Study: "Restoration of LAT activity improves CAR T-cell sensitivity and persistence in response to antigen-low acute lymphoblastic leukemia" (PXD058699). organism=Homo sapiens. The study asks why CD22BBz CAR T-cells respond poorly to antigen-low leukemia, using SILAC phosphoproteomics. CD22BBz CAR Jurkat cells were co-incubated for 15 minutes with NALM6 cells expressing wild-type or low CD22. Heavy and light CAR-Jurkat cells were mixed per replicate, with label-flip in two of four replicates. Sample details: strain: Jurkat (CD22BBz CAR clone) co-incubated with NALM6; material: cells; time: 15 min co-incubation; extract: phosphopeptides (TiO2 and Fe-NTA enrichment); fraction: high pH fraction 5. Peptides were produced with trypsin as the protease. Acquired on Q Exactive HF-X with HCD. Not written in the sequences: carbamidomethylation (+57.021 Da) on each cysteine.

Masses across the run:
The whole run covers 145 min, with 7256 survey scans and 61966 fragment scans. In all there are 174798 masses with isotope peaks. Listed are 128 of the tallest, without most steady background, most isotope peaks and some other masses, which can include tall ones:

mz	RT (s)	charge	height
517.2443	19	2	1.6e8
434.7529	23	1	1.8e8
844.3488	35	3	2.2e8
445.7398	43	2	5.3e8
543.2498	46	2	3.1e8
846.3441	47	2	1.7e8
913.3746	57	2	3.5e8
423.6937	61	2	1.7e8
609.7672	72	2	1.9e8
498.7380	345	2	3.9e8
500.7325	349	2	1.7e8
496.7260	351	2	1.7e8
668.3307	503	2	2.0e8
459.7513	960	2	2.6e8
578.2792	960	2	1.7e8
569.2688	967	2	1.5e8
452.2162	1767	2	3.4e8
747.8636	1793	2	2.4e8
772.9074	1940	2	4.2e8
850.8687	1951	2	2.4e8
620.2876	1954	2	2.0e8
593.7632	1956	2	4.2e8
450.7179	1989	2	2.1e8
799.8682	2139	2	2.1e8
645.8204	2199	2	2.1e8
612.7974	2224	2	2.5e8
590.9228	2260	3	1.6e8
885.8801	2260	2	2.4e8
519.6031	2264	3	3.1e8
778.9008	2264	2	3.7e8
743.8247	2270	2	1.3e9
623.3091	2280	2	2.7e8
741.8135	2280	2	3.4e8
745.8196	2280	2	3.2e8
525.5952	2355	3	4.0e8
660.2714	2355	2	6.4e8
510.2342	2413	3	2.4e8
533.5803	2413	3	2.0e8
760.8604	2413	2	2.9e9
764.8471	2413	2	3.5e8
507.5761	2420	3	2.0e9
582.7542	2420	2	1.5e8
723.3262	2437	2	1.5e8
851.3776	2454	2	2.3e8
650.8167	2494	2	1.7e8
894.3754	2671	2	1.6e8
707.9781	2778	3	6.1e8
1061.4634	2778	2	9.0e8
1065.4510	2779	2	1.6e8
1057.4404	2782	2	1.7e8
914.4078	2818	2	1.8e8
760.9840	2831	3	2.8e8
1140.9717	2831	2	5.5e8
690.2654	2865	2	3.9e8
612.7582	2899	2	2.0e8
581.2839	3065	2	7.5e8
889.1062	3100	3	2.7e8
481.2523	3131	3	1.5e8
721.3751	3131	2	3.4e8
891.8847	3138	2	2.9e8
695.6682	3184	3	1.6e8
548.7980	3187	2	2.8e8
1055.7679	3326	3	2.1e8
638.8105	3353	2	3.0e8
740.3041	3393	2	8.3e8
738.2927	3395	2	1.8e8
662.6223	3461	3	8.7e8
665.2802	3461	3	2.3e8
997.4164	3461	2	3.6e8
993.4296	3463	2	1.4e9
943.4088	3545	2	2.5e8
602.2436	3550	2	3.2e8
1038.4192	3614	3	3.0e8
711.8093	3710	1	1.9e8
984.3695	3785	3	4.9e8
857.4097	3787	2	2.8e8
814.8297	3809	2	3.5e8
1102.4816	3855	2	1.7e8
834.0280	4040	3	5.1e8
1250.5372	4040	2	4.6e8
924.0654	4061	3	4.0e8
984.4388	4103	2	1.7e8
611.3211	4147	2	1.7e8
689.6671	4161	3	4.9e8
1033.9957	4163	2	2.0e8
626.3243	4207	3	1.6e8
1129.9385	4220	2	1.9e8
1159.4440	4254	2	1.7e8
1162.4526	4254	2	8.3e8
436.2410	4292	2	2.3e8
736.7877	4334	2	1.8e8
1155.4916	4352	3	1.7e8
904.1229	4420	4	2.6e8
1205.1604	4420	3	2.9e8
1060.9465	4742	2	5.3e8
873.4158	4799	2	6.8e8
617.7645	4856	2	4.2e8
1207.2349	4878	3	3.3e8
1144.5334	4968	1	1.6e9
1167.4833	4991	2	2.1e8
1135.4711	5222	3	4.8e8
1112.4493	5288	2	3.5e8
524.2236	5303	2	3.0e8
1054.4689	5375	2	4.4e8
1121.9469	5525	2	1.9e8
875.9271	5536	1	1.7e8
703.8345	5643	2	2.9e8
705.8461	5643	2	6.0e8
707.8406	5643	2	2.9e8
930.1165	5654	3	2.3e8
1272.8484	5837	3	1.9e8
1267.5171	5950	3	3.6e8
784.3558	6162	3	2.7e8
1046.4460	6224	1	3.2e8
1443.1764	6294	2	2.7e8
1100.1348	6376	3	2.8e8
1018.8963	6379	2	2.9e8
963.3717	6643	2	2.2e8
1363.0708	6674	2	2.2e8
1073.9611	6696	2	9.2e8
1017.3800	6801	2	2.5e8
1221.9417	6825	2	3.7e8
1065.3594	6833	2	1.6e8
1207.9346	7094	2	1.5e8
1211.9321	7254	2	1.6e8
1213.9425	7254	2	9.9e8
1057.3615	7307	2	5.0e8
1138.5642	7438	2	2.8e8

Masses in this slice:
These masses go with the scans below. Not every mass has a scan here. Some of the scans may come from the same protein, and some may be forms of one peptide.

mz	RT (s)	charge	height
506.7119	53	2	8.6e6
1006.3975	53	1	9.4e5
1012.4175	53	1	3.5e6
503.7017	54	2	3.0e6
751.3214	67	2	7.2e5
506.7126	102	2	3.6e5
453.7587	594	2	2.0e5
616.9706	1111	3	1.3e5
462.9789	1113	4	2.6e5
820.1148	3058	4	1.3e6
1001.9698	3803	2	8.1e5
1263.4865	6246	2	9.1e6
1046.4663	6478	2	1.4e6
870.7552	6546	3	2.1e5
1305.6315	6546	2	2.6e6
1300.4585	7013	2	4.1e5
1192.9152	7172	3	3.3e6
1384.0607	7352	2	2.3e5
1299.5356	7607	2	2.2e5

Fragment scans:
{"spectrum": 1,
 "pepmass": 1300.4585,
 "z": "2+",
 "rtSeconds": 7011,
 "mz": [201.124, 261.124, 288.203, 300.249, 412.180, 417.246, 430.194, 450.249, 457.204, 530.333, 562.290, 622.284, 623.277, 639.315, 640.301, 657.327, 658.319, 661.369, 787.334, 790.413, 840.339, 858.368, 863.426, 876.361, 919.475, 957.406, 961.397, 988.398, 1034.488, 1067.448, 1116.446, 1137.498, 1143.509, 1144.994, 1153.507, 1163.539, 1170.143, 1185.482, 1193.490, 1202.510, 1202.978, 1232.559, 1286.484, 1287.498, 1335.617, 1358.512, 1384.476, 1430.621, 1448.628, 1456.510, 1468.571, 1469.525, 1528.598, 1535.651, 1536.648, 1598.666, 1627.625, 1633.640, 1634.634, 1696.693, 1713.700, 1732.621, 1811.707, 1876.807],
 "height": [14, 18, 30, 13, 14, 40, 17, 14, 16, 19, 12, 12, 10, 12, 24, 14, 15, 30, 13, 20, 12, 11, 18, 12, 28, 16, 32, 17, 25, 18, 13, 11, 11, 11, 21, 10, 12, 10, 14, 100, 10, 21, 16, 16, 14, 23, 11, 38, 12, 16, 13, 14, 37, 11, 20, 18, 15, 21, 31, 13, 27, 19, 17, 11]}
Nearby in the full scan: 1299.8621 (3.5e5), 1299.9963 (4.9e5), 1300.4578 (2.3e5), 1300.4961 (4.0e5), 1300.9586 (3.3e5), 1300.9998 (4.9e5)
Peak identities: 288.203 -> y2 +IR; 417.246 -> y3 +E; 530.333 -> y4 +L; 661.369 -> y5 +M; 790.413 -> y6 +E; 1034.488 -> y8 +DE; 1163.539 -> y9 +E; 430.194 -> b5; 1232.559 -> y10-H3PO4; 1528.598 -> y12-H3PO4; 412.180 -> b5-H2O; 876.361 -> b9-H3PO4
Proposed peptides:
1. TAAGEYDS(+79.97)VS(+79.97)ES(+79.97)EDEEMLEIR | 0.60
2. TAAGEY(+79.97)DS(+79.97)VSES(+79.97)EDEEMLEIR | 0.15
3. TAAGEY(+79.97)DSVS(+79.97)ES(+79.97)EDEEMLEIR | 0.10
4. T(+79.97)AAGEYDSVS(+79.97)ES(+79.97)EDEEMLEIR | 0.05
Too few site-determining ions to place the modification firmly.
From: GTP-binding protein 4 (GTPBP4, Q9BZE4)

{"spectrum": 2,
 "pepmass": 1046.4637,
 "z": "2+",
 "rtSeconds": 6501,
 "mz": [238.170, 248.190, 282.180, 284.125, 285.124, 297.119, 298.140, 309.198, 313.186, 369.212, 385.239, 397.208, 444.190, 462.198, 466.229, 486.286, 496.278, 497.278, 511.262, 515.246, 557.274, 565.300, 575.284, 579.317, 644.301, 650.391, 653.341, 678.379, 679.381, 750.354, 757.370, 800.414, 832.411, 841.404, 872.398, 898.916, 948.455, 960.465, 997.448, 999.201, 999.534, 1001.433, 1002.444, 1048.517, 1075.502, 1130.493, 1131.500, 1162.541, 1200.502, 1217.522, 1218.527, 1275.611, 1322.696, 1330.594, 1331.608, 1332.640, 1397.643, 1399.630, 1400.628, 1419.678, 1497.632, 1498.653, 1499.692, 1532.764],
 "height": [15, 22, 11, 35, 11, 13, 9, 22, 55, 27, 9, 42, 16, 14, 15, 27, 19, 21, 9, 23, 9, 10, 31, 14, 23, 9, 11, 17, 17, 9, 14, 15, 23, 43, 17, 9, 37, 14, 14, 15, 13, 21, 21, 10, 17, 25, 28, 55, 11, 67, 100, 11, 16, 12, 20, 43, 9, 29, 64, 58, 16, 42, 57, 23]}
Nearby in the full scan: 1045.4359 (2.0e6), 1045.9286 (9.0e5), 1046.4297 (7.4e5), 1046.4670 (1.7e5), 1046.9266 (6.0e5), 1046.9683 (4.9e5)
Peak identities: 238.170 -> y2 +SK(+4.03); 385.239 -> y3 +F; 486.286 -> y4 +T; 960.465 -> y8; 1075.502 -> y9 +D; 1162.541 -> y10 +S; 1275.611 -> y11 +L; 1332.640 -> y12 +G; 1419.678 -> y13 +S; 1532.764 -> y14 +L; 462.198 -> b5-H3PO4; 575.284 -> b6-H3PO4; 832.411 -> b9-H3PO4
Proposed peptides:
1. S(+79.97)SGTFLSGLSDCTNVTFSK(+4.03) | 0.80
2. SSGT(+79.97)FLSGLSDCTNVTFSK(+4.03) | 0.15
Too few site-determining ions to place the modification firmly.
From: RRP12-like protein (RRP12, Q5JTH9)

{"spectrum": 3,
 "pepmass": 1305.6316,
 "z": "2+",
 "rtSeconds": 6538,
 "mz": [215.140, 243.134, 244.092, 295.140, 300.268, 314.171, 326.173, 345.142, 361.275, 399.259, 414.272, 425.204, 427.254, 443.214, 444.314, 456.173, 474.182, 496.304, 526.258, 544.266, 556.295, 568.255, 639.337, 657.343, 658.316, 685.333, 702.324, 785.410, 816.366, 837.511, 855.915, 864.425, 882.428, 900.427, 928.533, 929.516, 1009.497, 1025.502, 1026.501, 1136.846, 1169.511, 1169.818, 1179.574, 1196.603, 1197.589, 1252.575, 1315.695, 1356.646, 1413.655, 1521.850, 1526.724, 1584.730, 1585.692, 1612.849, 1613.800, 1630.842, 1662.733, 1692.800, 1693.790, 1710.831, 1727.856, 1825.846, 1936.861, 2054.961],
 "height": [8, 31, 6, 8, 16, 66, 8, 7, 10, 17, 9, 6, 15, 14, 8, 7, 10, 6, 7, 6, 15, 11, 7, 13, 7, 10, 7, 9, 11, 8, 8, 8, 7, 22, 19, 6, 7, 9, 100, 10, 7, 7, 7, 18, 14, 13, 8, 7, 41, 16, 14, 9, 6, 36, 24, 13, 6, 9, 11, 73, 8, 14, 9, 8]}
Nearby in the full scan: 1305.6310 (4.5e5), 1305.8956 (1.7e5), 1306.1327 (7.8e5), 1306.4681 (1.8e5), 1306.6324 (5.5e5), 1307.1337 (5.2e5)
Peak identities: 361.275 -> y3 +PIK(+4.03); 702.324 -> y5 +CT(+79.97); 816.366 -> y6 +N; 1026.501 -> y8 +PL; 1196.603 -> y10 +GL; 1356.646 -> y11 +C; 1413.655 -> y12 +G; 1526.724 -> y13 +L; 1613.800 -> y14 +S; 1710.831 -> y15 +P; 855.915 -> y15^2; 1825.846 -> y16 +D; 2054.961 -> y18 +TQ; 243.134 -> b2 +LE; 314.171 -> b3 +A; 427.254 -> b4 +I; 556.295 -> b5 +E; 657.343 -> b6 +T; 785.410 -> b7 +Q; 900.427 -> b8 +D; 1197.589 -> b11 +PSL; 1584.730 -> b15; 444.314 -> y4-H3PO4; 928.533 -> y8-H3PO4; 1315.695 -> y12-H3PO4; 1612.849 -> y15-H3PO4; 1692.800 -> y15-H2O; 1693.790 -> y15-NH3; 1727.856 -> y16-H3PO4; 864.425 -> y16-H3PO4^2; 1936.861 -> y17-NH3; 639.337 -> b6-H2O; 882.428 -> b8-H2O; 1179.574 -> b11-H2O; 215.140 -> a2; 399.259 -> a4; 244.092 -> internal-QD; 345.142 -> internal-TQD; 443.214 -> internal-EAIE; 474.182 -> internal-ETQD
Proposed peptides:
1. LEAIETQDPSLGCGLPLNCT(+79.97)PIK(+4.03) | 0.99
From: Histone chaperone ASF1B (ASF1B, Q9NVP2)

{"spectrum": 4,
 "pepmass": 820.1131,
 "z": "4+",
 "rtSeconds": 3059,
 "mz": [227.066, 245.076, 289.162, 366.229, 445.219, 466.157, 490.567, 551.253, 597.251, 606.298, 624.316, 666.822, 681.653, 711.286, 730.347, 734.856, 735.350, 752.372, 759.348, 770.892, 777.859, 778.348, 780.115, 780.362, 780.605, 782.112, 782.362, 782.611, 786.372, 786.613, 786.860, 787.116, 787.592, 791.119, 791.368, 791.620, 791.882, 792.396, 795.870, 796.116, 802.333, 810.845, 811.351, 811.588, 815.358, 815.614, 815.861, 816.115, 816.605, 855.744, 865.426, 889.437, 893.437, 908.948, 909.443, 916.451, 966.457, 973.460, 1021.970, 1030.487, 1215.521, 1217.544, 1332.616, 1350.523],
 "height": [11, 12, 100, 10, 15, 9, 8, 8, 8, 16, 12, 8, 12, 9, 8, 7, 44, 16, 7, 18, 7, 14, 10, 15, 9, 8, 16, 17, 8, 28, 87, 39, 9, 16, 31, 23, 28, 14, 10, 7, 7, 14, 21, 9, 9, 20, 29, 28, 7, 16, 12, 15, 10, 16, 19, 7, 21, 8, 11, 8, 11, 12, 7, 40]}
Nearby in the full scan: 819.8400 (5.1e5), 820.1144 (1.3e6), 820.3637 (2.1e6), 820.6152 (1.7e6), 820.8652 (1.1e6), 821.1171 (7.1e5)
Peak identities: 366.229 -> y3 +SQK(+4.03); 624.316 -> y5 +EE; 752.372 -> y6 +Q; 889.437 -> y7 +H; 445.219 -> y7^2; 666.822 -> y11^2; 735.350 -> y12^2 +H; 490.567 -> y12^3; 791.882 -> y13^2 +L; 865.426 -> y14^2 +F; 908.948 -> y15^2 +S; 606.298 -> y15^3; 966.457 -> y16^2 +D; 1030.487 -> y17^2 +Q; 855.744 -> y22^3; 893.437 -> y23^3 +I; 245.076 -> b2 +ED; 1021.970 -> y17-NH3^2; 227.066 -> b2-H2O; 815.614 -> precursor-H2O^4; 815.861 -> precursor-NH3^4; 816.115 -> precursor-NH3^4 13C; 909.443 -> y15^2 13C
Proposed peptides:
1. EDS(+79.97)TSIK(+4.03)GNSDQDSFLHENSLHQEESQK(+4.03) | 0.35
2. EDSTS(+79.97)IK(+4.03)GNSDQDSFLHENSLHQEESQK(+4.03) | 0.30
3. EDSTSIK(+4.03)GNS(+79.97)DQDSFLHENSLHQEESQK(+4.03) | 0.15
4. EDST(+79.97)SIK(+4.03)GNSDQDSFLHENSLHQEESQK(+4.03) | 0.15
Too few site-determining ions to place the modification firmly.
From: Oxidation resistance protein 1 (OXR1, Q8N573)

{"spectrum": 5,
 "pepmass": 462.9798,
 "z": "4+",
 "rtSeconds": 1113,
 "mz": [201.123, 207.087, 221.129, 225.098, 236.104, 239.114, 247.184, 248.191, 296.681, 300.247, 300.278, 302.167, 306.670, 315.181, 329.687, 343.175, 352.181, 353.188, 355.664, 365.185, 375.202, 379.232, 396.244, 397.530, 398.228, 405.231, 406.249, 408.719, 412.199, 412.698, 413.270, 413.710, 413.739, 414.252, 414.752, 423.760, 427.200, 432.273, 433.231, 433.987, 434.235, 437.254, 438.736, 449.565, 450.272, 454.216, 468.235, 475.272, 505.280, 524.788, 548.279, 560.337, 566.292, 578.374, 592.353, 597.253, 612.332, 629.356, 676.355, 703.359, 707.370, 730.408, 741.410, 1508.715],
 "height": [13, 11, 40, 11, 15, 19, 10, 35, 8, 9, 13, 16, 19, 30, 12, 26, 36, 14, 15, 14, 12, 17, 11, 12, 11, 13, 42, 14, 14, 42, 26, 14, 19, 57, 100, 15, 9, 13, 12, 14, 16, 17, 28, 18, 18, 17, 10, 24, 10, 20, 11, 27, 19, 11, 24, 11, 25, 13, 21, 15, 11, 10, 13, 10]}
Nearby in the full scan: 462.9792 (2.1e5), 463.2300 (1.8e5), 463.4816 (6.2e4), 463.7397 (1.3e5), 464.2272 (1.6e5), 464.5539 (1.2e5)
Peak identities: 406.249 -> y3 +PQR(+6.02); 355.664 -> y5^2 +HS(+79.97); 239.114 -> b2 +HT; 437.254 -> b4 +VV; 566.292 -> b5 +E; 703.359 -> b6 +H; 352.181 -> b6^2; 408.719 -> b7^2 +L; 475.272 -> y4-H3PO4; 612.332 -> y5-H3PO4; 306.670 -> y5-H3PO4^2; 375.202 -> y6-H3PO4^2; 524.788 -> y9-H3PO4^2; 707.370 -> y12-H3PO4^2; 548.279 -> b5-H2O; 343.175 -> b6-H2O^2
Proposed peptides:
1. HTVVEHLVSHHS(+79.97)PQR(+6.02) | 0.99
From: Zinc finger protein 362 (ZNF362, Q5T0B9)

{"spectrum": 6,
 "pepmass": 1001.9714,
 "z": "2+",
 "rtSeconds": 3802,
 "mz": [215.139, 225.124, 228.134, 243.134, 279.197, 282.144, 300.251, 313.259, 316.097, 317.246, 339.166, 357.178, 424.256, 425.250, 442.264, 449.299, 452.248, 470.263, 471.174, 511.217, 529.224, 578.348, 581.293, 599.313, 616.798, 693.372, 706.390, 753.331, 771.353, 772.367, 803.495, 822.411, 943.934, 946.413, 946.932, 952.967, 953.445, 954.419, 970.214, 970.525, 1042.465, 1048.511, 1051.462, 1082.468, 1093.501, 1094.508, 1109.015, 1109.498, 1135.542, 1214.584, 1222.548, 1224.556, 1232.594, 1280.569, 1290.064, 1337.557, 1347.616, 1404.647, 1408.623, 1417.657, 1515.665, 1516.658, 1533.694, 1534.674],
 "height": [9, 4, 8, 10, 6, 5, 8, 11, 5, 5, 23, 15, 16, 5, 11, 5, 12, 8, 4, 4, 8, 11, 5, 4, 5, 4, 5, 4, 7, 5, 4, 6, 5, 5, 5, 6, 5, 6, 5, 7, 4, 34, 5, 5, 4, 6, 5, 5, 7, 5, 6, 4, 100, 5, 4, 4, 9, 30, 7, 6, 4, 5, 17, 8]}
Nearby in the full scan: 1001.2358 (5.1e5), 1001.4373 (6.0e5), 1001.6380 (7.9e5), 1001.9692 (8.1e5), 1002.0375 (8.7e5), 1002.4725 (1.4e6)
Peak identities: 279.197 -> y2 +QK(+4.03); 449.299 -> y4 +GI; 578.348 -> y5 +E; 693.372 -> y6 +D; 822.411 -> y7 +E; 1048.511 -> y9 +PE; 1135.542 -> y10 +S; 1232.594 -> y11 +P; 616.798 -> y11^2; 1347.616 -> y12 +D; 1404.647 -> y13 +G; 1533.694 -> y14 +E; 243.134 -> b2 +EL; 357.178 -> b4 +GG; 470.263 -> b5 +L; 599.313 -> b6 +E; 771.353 -> b8 +GD; 1214.584 -> y11-H2O; 1515.665 -> y14-H2O; 1516.658 -> y14-NH3; 225.124 -> b2-H2O; 282.144 -> b3-H2O; 339.166 -> b4-H2O; 452.248 -> b5-H2O; 581.293 -> b6-H2O; 753.331 -> b8-H2O; 215.139 -> a2; 442.264 -> a5; 228.134 -> internal-LGG; 471.174 -> internal-PEED
Proposed peptides:
1. ELGGLEGDPSPEEDEGIQK(+4.03) | 0.99
From: Protein canopy homolog 3 (CNPY3, Q9BT09)

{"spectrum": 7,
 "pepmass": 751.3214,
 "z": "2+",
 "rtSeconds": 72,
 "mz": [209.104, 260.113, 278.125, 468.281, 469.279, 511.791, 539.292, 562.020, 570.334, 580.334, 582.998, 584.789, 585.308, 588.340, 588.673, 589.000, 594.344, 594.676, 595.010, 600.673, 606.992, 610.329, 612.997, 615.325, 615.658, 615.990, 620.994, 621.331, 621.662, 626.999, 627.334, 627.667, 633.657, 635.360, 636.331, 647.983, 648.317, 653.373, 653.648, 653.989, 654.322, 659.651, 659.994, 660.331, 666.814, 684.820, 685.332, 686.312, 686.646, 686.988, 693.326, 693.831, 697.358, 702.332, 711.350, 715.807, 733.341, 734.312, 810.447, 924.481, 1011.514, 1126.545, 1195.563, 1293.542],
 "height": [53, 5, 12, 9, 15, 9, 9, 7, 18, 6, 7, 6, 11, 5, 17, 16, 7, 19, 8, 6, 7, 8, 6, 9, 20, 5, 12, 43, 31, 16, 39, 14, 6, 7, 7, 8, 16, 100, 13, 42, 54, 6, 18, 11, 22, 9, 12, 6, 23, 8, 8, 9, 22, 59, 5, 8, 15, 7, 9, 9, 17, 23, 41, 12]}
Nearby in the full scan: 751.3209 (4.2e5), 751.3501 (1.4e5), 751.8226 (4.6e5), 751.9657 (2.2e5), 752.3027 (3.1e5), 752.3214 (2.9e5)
Peak identities: 539.292 -> y5; 610.329 -> y6 +A; 697.358 -> y7 +S; 810.447 -> y8 +L; 924.481 -> y9 +N; 1011.514 -> y10 +S; 1126.545 -> y11 +D; 1293.542 -> y12 +S(+79.97); 715.807 -> y13^2 +H; 209.104 -> b2 +AH; 1195.563 -> y12-H3PO4; 666.814 -> y13-H3PO4^2; 278.125 -> b3-H3PO4; 702.332 -> precursor-H3PO4^2
Proposed peptides:
1. AHS(+79.97)DSNLSASAAER(+6.02) | 0.99
From: Protein FAM199X (FAM199X, Q6PEV8)

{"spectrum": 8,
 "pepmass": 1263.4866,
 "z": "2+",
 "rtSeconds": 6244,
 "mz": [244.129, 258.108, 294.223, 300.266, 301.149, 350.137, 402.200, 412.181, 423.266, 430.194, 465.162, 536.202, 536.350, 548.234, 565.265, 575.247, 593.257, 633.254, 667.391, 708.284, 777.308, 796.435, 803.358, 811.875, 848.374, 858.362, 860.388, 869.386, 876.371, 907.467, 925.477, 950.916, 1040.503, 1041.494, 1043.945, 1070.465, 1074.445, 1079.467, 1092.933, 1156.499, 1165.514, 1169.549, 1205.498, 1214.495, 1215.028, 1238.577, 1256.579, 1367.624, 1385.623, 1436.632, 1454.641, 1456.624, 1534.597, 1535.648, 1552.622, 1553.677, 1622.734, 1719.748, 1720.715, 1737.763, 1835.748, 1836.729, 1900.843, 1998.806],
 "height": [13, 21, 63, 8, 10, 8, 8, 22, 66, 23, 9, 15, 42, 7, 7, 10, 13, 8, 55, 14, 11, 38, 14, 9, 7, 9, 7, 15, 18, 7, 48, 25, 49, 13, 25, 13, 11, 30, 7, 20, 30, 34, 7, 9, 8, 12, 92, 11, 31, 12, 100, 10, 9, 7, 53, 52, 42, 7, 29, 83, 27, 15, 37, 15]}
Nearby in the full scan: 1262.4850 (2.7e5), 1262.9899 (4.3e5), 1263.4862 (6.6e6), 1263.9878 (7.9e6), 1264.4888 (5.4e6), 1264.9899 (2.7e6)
Peak identities: 294.223 -> y2 +IR(+6.02); 423.266 -> y3 +E; 536.350 -> y4 +L; 667.391 -> y5 +M; 796.435 -> y6 +E; 925.477 -> y7 +E; 1040.503 -> y8 +D; 1169.549 -> y9 +E; 1256.579 -> y10 +S; 1385.623 -> y11 +E; 1552.622 -> y12 +S(+79.97); 244.129 -> b3 +TAA; 301.149 -> b4 +G; 430.194 -> b5 +E; 593.257 -> b6 +Y; 708.284 -> b7 +D; 907.467 -> y7-H2O; 1238.577 -> y10-H2O; 1454.641 -> y12-H3PO4; 1534.597 -> y12-H2O; 1720.715 -> y14-H3PO4; 1835.748 -> y15-H3PO4; 1998.806 -> y16-H3PO4; 1092.933 -> y18-H3PO4^2; 412.181 -> b5-H2O; 575.247 -> b6-H2O; 777.308 -> b8-H3PO4; 876.371 -> b9-H3PO4; 402.200 -> a5; 565.265 -> a6; 1214.495 -> precursor-H3PO4^2; 258.108 -> internal-AGE; 350.137 -> internal-GEY; 465.162 -> internal-GEYD
Proposed peptides:
1. TAAGEYDS(+79.97)VS(+79.97)ESEDEEMLEIR(+6.02) | 0.95
From: GTP-binding protein 4 (GTPBP4, Q9BZE4)

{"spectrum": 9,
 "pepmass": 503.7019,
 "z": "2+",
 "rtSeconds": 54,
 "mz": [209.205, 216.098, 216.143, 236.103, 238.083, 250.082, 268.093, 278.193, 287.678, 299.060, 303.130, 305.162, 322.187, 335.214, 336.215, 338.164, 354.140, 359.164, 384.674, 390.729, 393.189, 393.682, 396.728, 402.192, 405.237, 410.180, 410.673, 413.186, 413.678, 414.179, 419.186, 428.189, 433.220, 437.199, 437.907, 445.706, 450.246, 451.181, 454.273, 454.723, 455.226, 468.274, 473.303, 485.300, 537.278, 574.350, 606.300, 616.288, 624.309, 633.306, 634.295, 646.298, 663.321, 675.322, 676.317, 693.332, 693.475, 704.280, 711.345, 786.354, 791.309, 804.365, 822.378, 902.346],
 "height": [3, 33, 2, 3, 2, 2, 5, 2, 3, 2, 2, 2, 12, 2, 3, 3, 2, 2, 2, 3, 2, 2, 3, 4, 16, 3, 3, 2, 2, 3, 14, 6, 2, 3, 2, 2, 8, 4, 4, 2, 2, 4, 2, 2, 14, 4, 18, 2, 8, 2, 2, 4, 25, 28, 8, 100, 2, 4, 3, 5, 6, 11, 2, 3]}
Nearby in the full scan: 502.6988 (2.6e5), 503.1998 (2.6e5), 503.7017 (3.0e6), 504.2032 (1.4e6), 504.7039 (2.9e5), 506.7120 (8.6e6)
Peak identities: 322.187 -> y2 +FR; 450.246 -> y3 +Q; 537.278 -> y4 +S; 704.280 -> y5 +S(+79.97); 791.309 -> y6 +S; 216.098 -> b2 +SQ; 303.130 -> b3 +S; 305.162 -> y2-NH3; 433.220 -> y3-NH3; 606.300 -> y5-H3PO4; 693.332 -> y6-H3PO4; 902.346 -> y7-NH3; 451.181 -> y7-H2O^2
Proposed peptides:
1. SQSS(+79.97)SQFR | 0.90
2. SQS(+79.97)SSQFR | 0.10
Too few site-determining ions to place the modification firmly.
From: Serine/threonine-protein phosphatase 2A 56 kDa regulatory subunit epsilon isoform (PPP2R5E, Q16537)

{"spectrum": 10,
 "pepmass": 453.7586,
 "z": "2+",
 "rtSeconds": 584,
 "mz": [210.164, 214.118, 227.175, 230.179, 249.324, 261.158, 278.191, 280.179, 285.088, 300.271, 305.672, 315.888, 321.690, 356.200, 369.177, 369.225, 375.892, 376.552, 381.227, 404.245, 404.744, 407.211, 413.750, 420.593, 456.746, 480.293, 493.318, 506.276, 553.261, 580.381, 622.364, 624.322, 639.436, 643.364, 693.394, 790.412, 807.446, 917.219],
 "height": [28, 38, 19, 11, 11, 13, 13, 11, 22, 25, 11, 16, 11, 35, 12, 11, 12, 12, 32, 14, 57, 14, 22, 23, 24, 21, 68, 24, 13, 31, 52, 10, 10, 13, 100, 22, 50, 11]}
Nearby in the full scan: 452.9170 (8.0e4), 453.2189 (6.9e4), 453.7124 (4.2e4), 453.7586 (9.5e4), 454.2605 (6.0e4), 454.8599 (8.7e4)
Peak identities: 493.318 -> y4; 622.364 -> y5 +E; 693.394 -> y6 +A; 807.446 -> y7 +N; 214.118 -> b2 +VN; 790.412 -> y7-NH3
Proposed peptides:
1. VNAELQAR(+6.02) | 0.99
From: Apoptosis-inducing factor 1, mitochondrial (AIFM1, O95831)

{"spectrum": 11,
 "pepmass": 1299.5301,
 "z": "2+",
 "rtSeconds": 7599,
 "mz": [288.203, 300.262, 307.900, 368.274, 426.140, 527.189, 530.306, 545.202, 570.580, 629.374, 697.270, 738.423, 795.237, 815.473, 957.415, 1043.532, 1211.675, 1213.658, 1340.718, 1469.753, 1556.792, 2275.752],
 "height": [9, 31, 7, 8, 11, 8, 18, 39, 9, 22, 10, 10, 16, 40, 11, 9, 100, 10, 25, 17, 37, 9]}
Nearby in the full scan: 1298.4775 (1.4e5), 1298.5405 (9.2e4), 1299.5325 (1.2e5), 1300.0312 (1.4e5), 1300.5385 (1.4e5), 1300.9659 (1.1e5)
Peak identities: 288.203 -> y2 +LR; 530.306 -> y4 +NQ; 629.374 -> y5 +V; 815.473 -> y7 +SV; 1211.675 -> y11; 1340.718 -> y12 +E; 1469.753 -> y13 +E; 1556.792 -> y14 +S; 545.202 -> b5-H3PO4
Proposed peptides:
1. (+42.01)-MNSS(+79.97)TS(+79.97)TMSEEPDALSVVNQLR | 0.35
2. (+42.01)-MNS(+79.97)STS(+79.97)TMSEEPDALSVVNQLR | 0.15
3. (+42.01)-MNSST(+79.97)S(+79.97)TMSEEPDALSVVNQLR | 0.10
4. (+42.01)-MNSS(+79.97)TST(+79.97)MSEEPDALSVVNQLR | 0.05
Too few site-determining ions to place the modification firmly.
From: Armadillo repeat-containing protein 1 (ARMC1, Q9NVT9), if the peptide is right

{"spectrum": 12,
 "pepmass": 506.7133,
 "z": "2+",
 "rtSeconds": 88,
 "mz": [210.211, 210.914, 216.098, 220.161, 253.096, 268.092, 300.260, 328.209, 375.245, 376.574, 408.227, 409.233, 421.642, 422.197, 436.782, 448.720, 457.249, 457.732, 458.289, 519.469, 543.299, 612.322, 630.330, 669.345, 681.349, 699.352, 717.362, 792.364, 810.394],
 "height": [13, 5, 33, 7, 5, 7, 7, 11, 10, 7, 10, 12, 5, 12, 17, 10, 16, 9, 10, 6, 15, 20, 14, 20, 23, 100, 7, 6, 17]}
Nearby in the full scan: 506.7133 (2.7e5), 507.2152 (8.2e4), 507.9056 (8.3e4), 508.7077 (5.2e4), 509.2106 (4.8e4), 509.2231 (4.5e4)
Compared with scan 9, the neutral mass is about 6.02 Da heavier. Shared peaks include that scan's b2. Moved by the same mass: that scan's y2 to 328.209, y4 to 543.299.
Peak identities: 328.209 -> y2 +FR(+6.02); 543.299 -> y4 +SQ; 630.330 -> y5 +S; 216.098 -> b2 +SQ; 612.322 -> y5-H2O; 699.352 -> y6-H3PO4; 457.732 -> precursor-H3PO4^2
Proposed peptides:
1. SQS(+79.97)SSQFR(+6.02) | 0.75
2. SQSS(+79.97)SQFR(+6.02) | 0.15
3. S(+79.97)QSSSQFR(+6.02) | 0.10
Too few site-determining ions to place the modification firmly.
From: Serine/threonine-protein phosphatase 2A 56 kDa regulatory subunit epsilon isoform (PPP2R5E, Q16537)

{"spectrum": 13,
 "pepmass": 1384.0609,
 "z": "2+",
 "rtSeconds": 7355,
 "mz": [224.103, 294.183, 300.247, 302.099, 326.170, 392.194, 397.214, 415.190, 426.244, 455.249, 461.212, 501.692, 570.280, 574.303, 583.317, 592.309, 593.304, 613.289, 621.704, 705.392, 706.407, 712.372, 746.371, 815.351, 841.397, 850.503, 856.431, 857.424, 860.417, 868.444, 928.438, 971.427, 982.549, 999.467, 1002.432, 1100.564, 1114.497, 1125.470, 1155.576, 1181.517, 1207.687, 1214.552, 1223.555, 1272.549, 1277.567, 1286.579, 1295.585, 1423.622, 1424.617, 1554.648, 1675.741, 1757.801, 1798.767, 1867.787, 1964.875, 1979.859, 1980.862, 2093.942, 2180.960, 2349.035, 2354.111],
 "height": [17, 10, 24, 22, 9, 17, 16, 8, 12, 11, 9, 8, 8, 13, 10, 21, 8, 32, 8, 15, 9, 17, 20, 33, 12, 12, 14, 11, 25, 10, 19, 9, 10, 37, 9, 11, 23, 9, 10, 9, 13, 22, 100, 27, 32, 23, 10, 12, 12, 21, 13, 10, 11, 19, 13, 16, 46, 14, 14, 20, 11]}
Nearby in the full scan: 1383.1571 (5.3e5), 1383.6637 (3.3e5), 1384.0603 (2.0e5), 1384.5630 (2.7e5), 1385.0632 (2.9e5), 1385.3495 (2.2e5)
Peak identities: 397.214 -> y3 +SER(+6.02); 613.289 -> y5 +SE; 815.351 -> y7 +SD; 928.438 -> y8 +L; 999.467 -> y9 +A; 1114.497 -> y10 +D; 1277.567 -> y11 +Y; 1424.617 -> y12 +F; 1979.859 -> y17-H3PO4; 224.103 -> b3-H3PO4; 392.194 -> b5-H3PO4; 592.309 -> b7-H3PO4; 705.392 -> b8-H3PO4
Proposed peptides:
1. GS(+79.97)PPASILS(+79.97)EDEFYDALSDSESER(+6.02) | 0.85
2. GSPPAS(+79.97)ILS(+79.97)EDEFYDALSDSESER(+6.02) | 0.15
Too few site-determining ions to place the modification firmly.
From: Oxysterol-binding protein-related protein 1 (OSBPL1A, Q9BXW6)

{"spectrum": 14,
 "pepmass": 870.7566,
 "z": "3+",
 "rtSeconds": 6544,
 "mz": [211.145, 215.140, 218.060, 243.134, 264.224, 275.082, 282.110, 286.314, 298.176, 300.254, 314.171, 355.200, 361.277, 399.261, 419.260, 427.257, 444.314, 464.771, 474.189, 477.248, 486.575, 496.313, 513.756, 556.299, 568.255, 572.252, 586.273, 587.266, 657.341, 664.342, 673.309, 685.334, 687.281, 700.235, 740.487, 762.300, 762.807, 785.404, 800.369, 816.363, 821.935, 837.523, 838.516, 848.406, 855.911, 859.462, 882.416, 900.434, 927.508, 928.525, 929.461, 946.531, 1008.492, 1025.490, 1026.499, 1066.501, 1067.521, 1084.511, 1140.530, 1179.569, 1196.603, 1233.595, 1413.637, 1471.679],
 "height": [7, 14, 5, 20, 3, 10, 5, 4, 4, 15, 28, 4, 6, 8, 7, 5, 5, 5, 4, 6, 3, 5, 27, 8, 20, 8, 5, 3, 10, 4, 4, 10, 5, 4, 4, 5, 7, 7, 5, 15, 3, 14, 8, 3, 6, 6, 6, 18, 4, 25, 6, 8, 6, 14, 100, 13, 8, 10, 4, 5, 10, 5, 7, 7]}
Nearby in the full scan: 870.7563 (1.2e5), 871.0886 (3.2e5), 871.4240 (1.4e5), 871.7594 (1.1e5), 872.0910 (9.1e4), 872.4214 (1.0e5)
Same neutral mass as scan 3, at another charge and at about the same time. Shared peaks include that scan's b7, b8, y3, y6, y8, y10, y12 and y15^2.
Peak identities: 264.224 -> y2 +IK(+4.03); 361.277 -> y3 +P; 816.363 -> y6 +NCT(+79.97); 929.461 -> y7 +L; 1026.499 -> y8 +P; 513.756 -> y8^2; 1196.603 -> y10 +GL; 1413.637 -> y12 +GC; 855.911 -> y15^2 +PSL; 243.134 -> b2 +LE; 314.171 -> b3 +A; 427.257 -> b4 +I; 556.299 -> b5 +E; 657.341 -> b6 +T; 785.404 -> b7 +Q; 900.434 -> b8 +D; 1084.511 -> b10 +PS; 1471.679 -> b14; 444.314 -> y4-H3PO4; 928.525 -> y8-H3PO4; 1008.492 -> y8-H2O; 464.771 -> y8-H3PO4^2; 1140.530 -> y20-NH3^2; 882.416 -> b8-H2O; 1066.501 -> b10-H2O; 1179.569 -> b11-H2O; 215.140 -> a2; 399.261 -> a4; 211.145 -> internal-LP; 218.060 -> internal-GC; 275.082 -> internal-NC; 298.176 -> internal-PSL; 355.200 -> internal-PSLG; 572.252 -> internal-PSLGCG
Proposed peptides:
1. LEAIETQDPSLGCGLPLNCT(+79.97)PIK(+4.03) | 0.99
From: Histone chaperone ASF1B (ASF1B, Q9NVP2)

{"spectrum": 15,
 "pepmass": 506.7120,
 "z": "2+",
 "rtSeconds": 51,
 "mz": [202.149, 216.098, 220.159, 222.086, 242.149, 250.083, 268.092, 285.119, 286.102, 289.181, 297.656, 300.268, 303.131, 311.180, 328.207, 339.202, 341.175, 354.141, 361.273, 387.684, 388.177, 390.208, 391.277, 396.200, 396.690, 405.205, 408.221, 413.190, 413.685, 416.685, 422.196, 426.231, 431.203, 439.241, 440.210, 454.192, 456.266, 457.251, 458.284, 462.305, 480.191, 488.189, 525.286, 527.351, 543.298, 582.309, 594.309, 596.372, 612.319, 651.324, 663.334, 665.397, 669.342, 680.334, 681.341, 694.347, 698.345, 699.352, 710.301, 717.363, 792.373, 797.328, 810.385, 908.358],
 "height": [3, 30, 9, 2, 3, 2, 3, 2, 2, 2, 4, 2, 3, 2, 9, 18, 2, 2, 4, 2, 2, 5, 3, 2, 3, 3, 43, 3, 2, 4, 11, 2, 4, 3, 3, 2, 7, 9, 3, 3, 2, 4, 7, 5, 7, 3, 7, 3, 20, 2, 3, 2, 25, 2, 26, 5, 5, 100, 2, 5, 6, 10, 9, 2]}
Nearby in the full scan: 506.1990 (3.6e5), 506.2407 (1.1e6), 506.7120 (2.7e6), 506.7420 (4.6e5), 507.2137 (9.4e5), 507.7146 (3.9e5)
Against scan 9, this peptide measures about 6.02 Da heavier. Shared peaks include that scan's b2 and b3. Shifted by that mass: that scan's y2 to 328.207, y3 to 456.266, y4 to 543.298, y5 to 710.301, y6 to 797.328.
Peak identities: 328.207 -> y2 +FR(+6.02); 456.266 -> y3 +Q; 543.298 -> y4 +S; 710.301 -> y5 +S(+79.97); 797.328 -> y6 +S; 216.098 -> b2 +SQ; 303.131 -> b3 +S; 311.180 -> y2-NH3; 439.241 -> y3-NH3; 525.286 -> y4-H2O; 612.319 -> y5-H3PO4; 699.352 -> y6-H3PO4; 908.358 -> y7-NH3; 454.192 -> y7-H2O^2; 285.119 -> b3-H2O; 286.102 -> b3-NH3
Proposed peptides:
1. SQSS(+79.97)SQFR(+6.02) | 0.85
2. SQSSS(+79.97)QFR(+6.02) | 0.15
Too few site-determining ions to place the modification firmly.
From: Serine/threonine-protein phosphatase 2A 56 kDa regulatory subunit epsilon isoform (PPP2R5E, Q16537)

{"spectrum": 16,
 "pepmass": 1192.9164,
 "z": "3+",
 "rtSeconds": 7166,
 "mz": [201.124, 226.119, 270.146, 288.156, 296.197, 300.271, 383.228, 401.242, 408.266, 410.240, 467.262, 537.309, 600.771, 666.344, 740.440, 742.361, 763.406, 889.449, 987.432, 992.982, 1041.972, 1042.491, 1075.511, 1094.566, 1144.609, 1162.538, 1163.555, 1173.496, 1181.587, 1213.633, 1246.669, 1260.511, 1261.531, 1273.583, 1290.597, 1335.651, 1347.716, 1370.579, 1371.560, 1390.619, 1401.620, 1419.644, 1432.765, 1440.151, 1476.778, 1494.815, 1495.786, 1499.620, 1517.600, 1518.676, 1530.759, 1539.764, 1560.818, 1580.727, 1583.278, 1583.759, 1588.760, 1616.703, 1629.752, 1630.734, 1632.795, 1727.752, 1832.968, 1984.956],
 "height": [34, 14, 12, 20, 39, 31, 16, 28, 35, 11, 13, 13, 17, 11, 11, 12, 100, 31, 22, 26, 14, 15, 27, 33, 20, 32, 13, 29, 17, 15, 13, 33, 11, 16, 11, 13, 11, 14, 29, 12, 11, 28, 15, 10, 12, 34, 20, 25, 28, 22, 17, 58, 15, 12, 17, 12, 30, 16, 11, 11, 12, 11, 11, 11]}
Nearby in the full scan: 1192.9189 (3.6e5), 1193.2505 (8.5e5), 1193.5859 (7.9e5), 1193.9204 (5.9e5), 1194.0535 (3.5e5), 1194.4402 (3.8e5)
Peak identities: 408.266 -> y4; 537.309 -> y5 +E; 666.344 -> y6 +E; 763.406 -> y7 +P; 987.432 -> y9 +GS(+79.97); 1173.496 -> y11 +GE; 1260.511 -> y12 +S; 1517.600 -> y14 +EQ; 1616.703 -> y15 +V; 1041.972 -> y19^2; 1588.760 -> y29^2; 201.124 -> b2 +LS; 401.242 -> b4 +LS; 1246.669 -> b12; 1347.716 -> b13 +T; 1494.815 -> b14 +F; 1832.968 -> b17 +PQL; 889.449 -> y9-H3PO4; 1075.511 -> y11-H3PO4; 1162.538 -> y12-H3PO4; 1290.597 -> y13-H3PO4; 1370.579 -> y13-H2O; 1371.560 -> y13-NH3; 1419.644 -> y14-H3PO4; 1499.620 -> y14-H2O; 1727.752 -> y16-NH3; 1984.956 -> y19-H3PO4; 992.982 -> y19-H3PO4^2; 1539.764 -> y29-H3PO4^2; 1583.278 -> y30-H3PO4^2; 296.197 -> b3-H2O; 383.228 -> b4-H2O; 1476.778 -> b14-H2O; 226.119 -> internal-PQ; 270.146 -> internal-SLS-H2O; 288.156 -> internal-SLS; 410.240 -> internal-PALQ; 467.262 -> internal-PQLQ
Proposed peptides:
1. LSLSPALQDALHTFPQLQVEQSGEGS(+79.97)PEEGAVR(+6.02) | 0.99
From: Proline-rich protein 12 (PRR12, Q9ULL5)

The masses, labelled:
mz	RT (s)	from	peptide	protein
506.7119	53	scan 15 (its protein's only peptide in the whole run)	SQSS(+79.97)SQFR(+6.02) (site uncertain)	PPP2R5E (rests on one peptide)
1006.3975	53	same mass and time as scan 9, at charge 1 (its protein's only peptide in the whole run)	SQSS(+79.97)SQFR (site uncertain)	PPP2R5E (rests on one peptide)
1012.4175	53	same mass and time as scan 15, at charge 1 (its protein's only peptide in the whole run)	SQSS(+79.97)SQFR(+6.02) (site uncertain)	PPP2R5E (rests on one peptide)
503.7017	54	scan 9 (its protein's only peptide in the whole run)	SQSS(+79.97)SQFR (site uncertain)	PPP2R5E (rests on one peptide)
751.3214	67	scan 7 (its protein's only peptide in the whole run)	AHS(+79.97)DSNLSASAAER(+6.02)	FAM199X (rests on one peptide)
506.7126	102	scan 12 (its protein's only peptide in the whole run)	SQS(+79.97)SSQFR(+6.02) (site uncertain)	PPP2R5E (rests on one peptide)
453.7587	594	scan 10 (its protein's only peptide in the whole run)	VNAELQAR(+6.02)	AIFM1 (rests on one peptide)
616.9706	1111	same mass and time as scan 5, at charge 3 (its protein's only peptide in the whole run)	HTVVEHLVSHHS(+79.97)PQR(+6.02)	ZNF362 (rests on one peptide)
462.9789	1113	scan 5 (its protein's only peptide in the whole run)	HTVVEHLVSHHS(+79.97)PQR(+6.02)	ZNF362 (rests on one peptide)
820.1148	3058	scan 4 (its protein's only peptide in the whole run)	EDS(+79.97)TSIK(+4.03)GNSDQDSFLHENSLHQEESQK(+4.03) (site uncertain)	OXR1 (rests on one peptide)
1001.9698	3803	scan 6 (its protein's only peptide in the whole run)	ELGGLEGDPSPEEDEGIQK(+4.03)	CNPY3 (rests on one peptide)
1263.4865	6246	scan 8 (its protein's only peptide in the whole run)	TAAGEYDS(+79.97)VS(+79.97)ESEDEEMLEIR(+6.02)	GTPBP4 (rests on one peptide)
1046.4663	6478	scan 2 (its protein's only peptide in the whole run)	S(+79.97)SGTFLSGLSDCTNVTFSK(+4.03) (site uncertain)	RRP12 (rests on one peptide)
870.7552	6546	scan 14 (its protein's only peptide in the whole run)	LEAIETQDPSLGCGLPLNCT(+79.97)PIK(+4.03)	ASF1B (rests on one peptide)
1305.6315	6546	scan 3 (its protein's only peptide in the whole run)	LEAIETQDPSLGCGLPLNCT(+79.97)PIK(+4.03)	ASF1B (rests on one peptide)
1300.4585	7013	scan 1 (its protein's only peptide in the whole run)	TAAGEYDS(+79.97)VS(+79.97)ES(+79.97)EDEEMLEIR (site uncertain)	GTPBP4 (rests on one peptide)
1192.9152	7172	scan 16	LSLSPALQDALHTFPQLQVEQSGEGS(+79.97)PEEGAVR(+6.02)	PRR12
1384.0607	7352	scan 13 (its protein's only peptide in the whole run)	GS(+79.97)PPASILS(+79.97)EDEFYDALSDSESER(+6.02) (site uncertain)	OSBPL1A (rests on one peptide)
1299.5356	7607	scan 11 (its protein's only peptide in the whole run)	(+42.01)-MNSS(+79.97)TS(+79.97)TMSEEPDALSVVNQLR (only a guess)	ARMC1, if the peptide is right (rests on one peptide)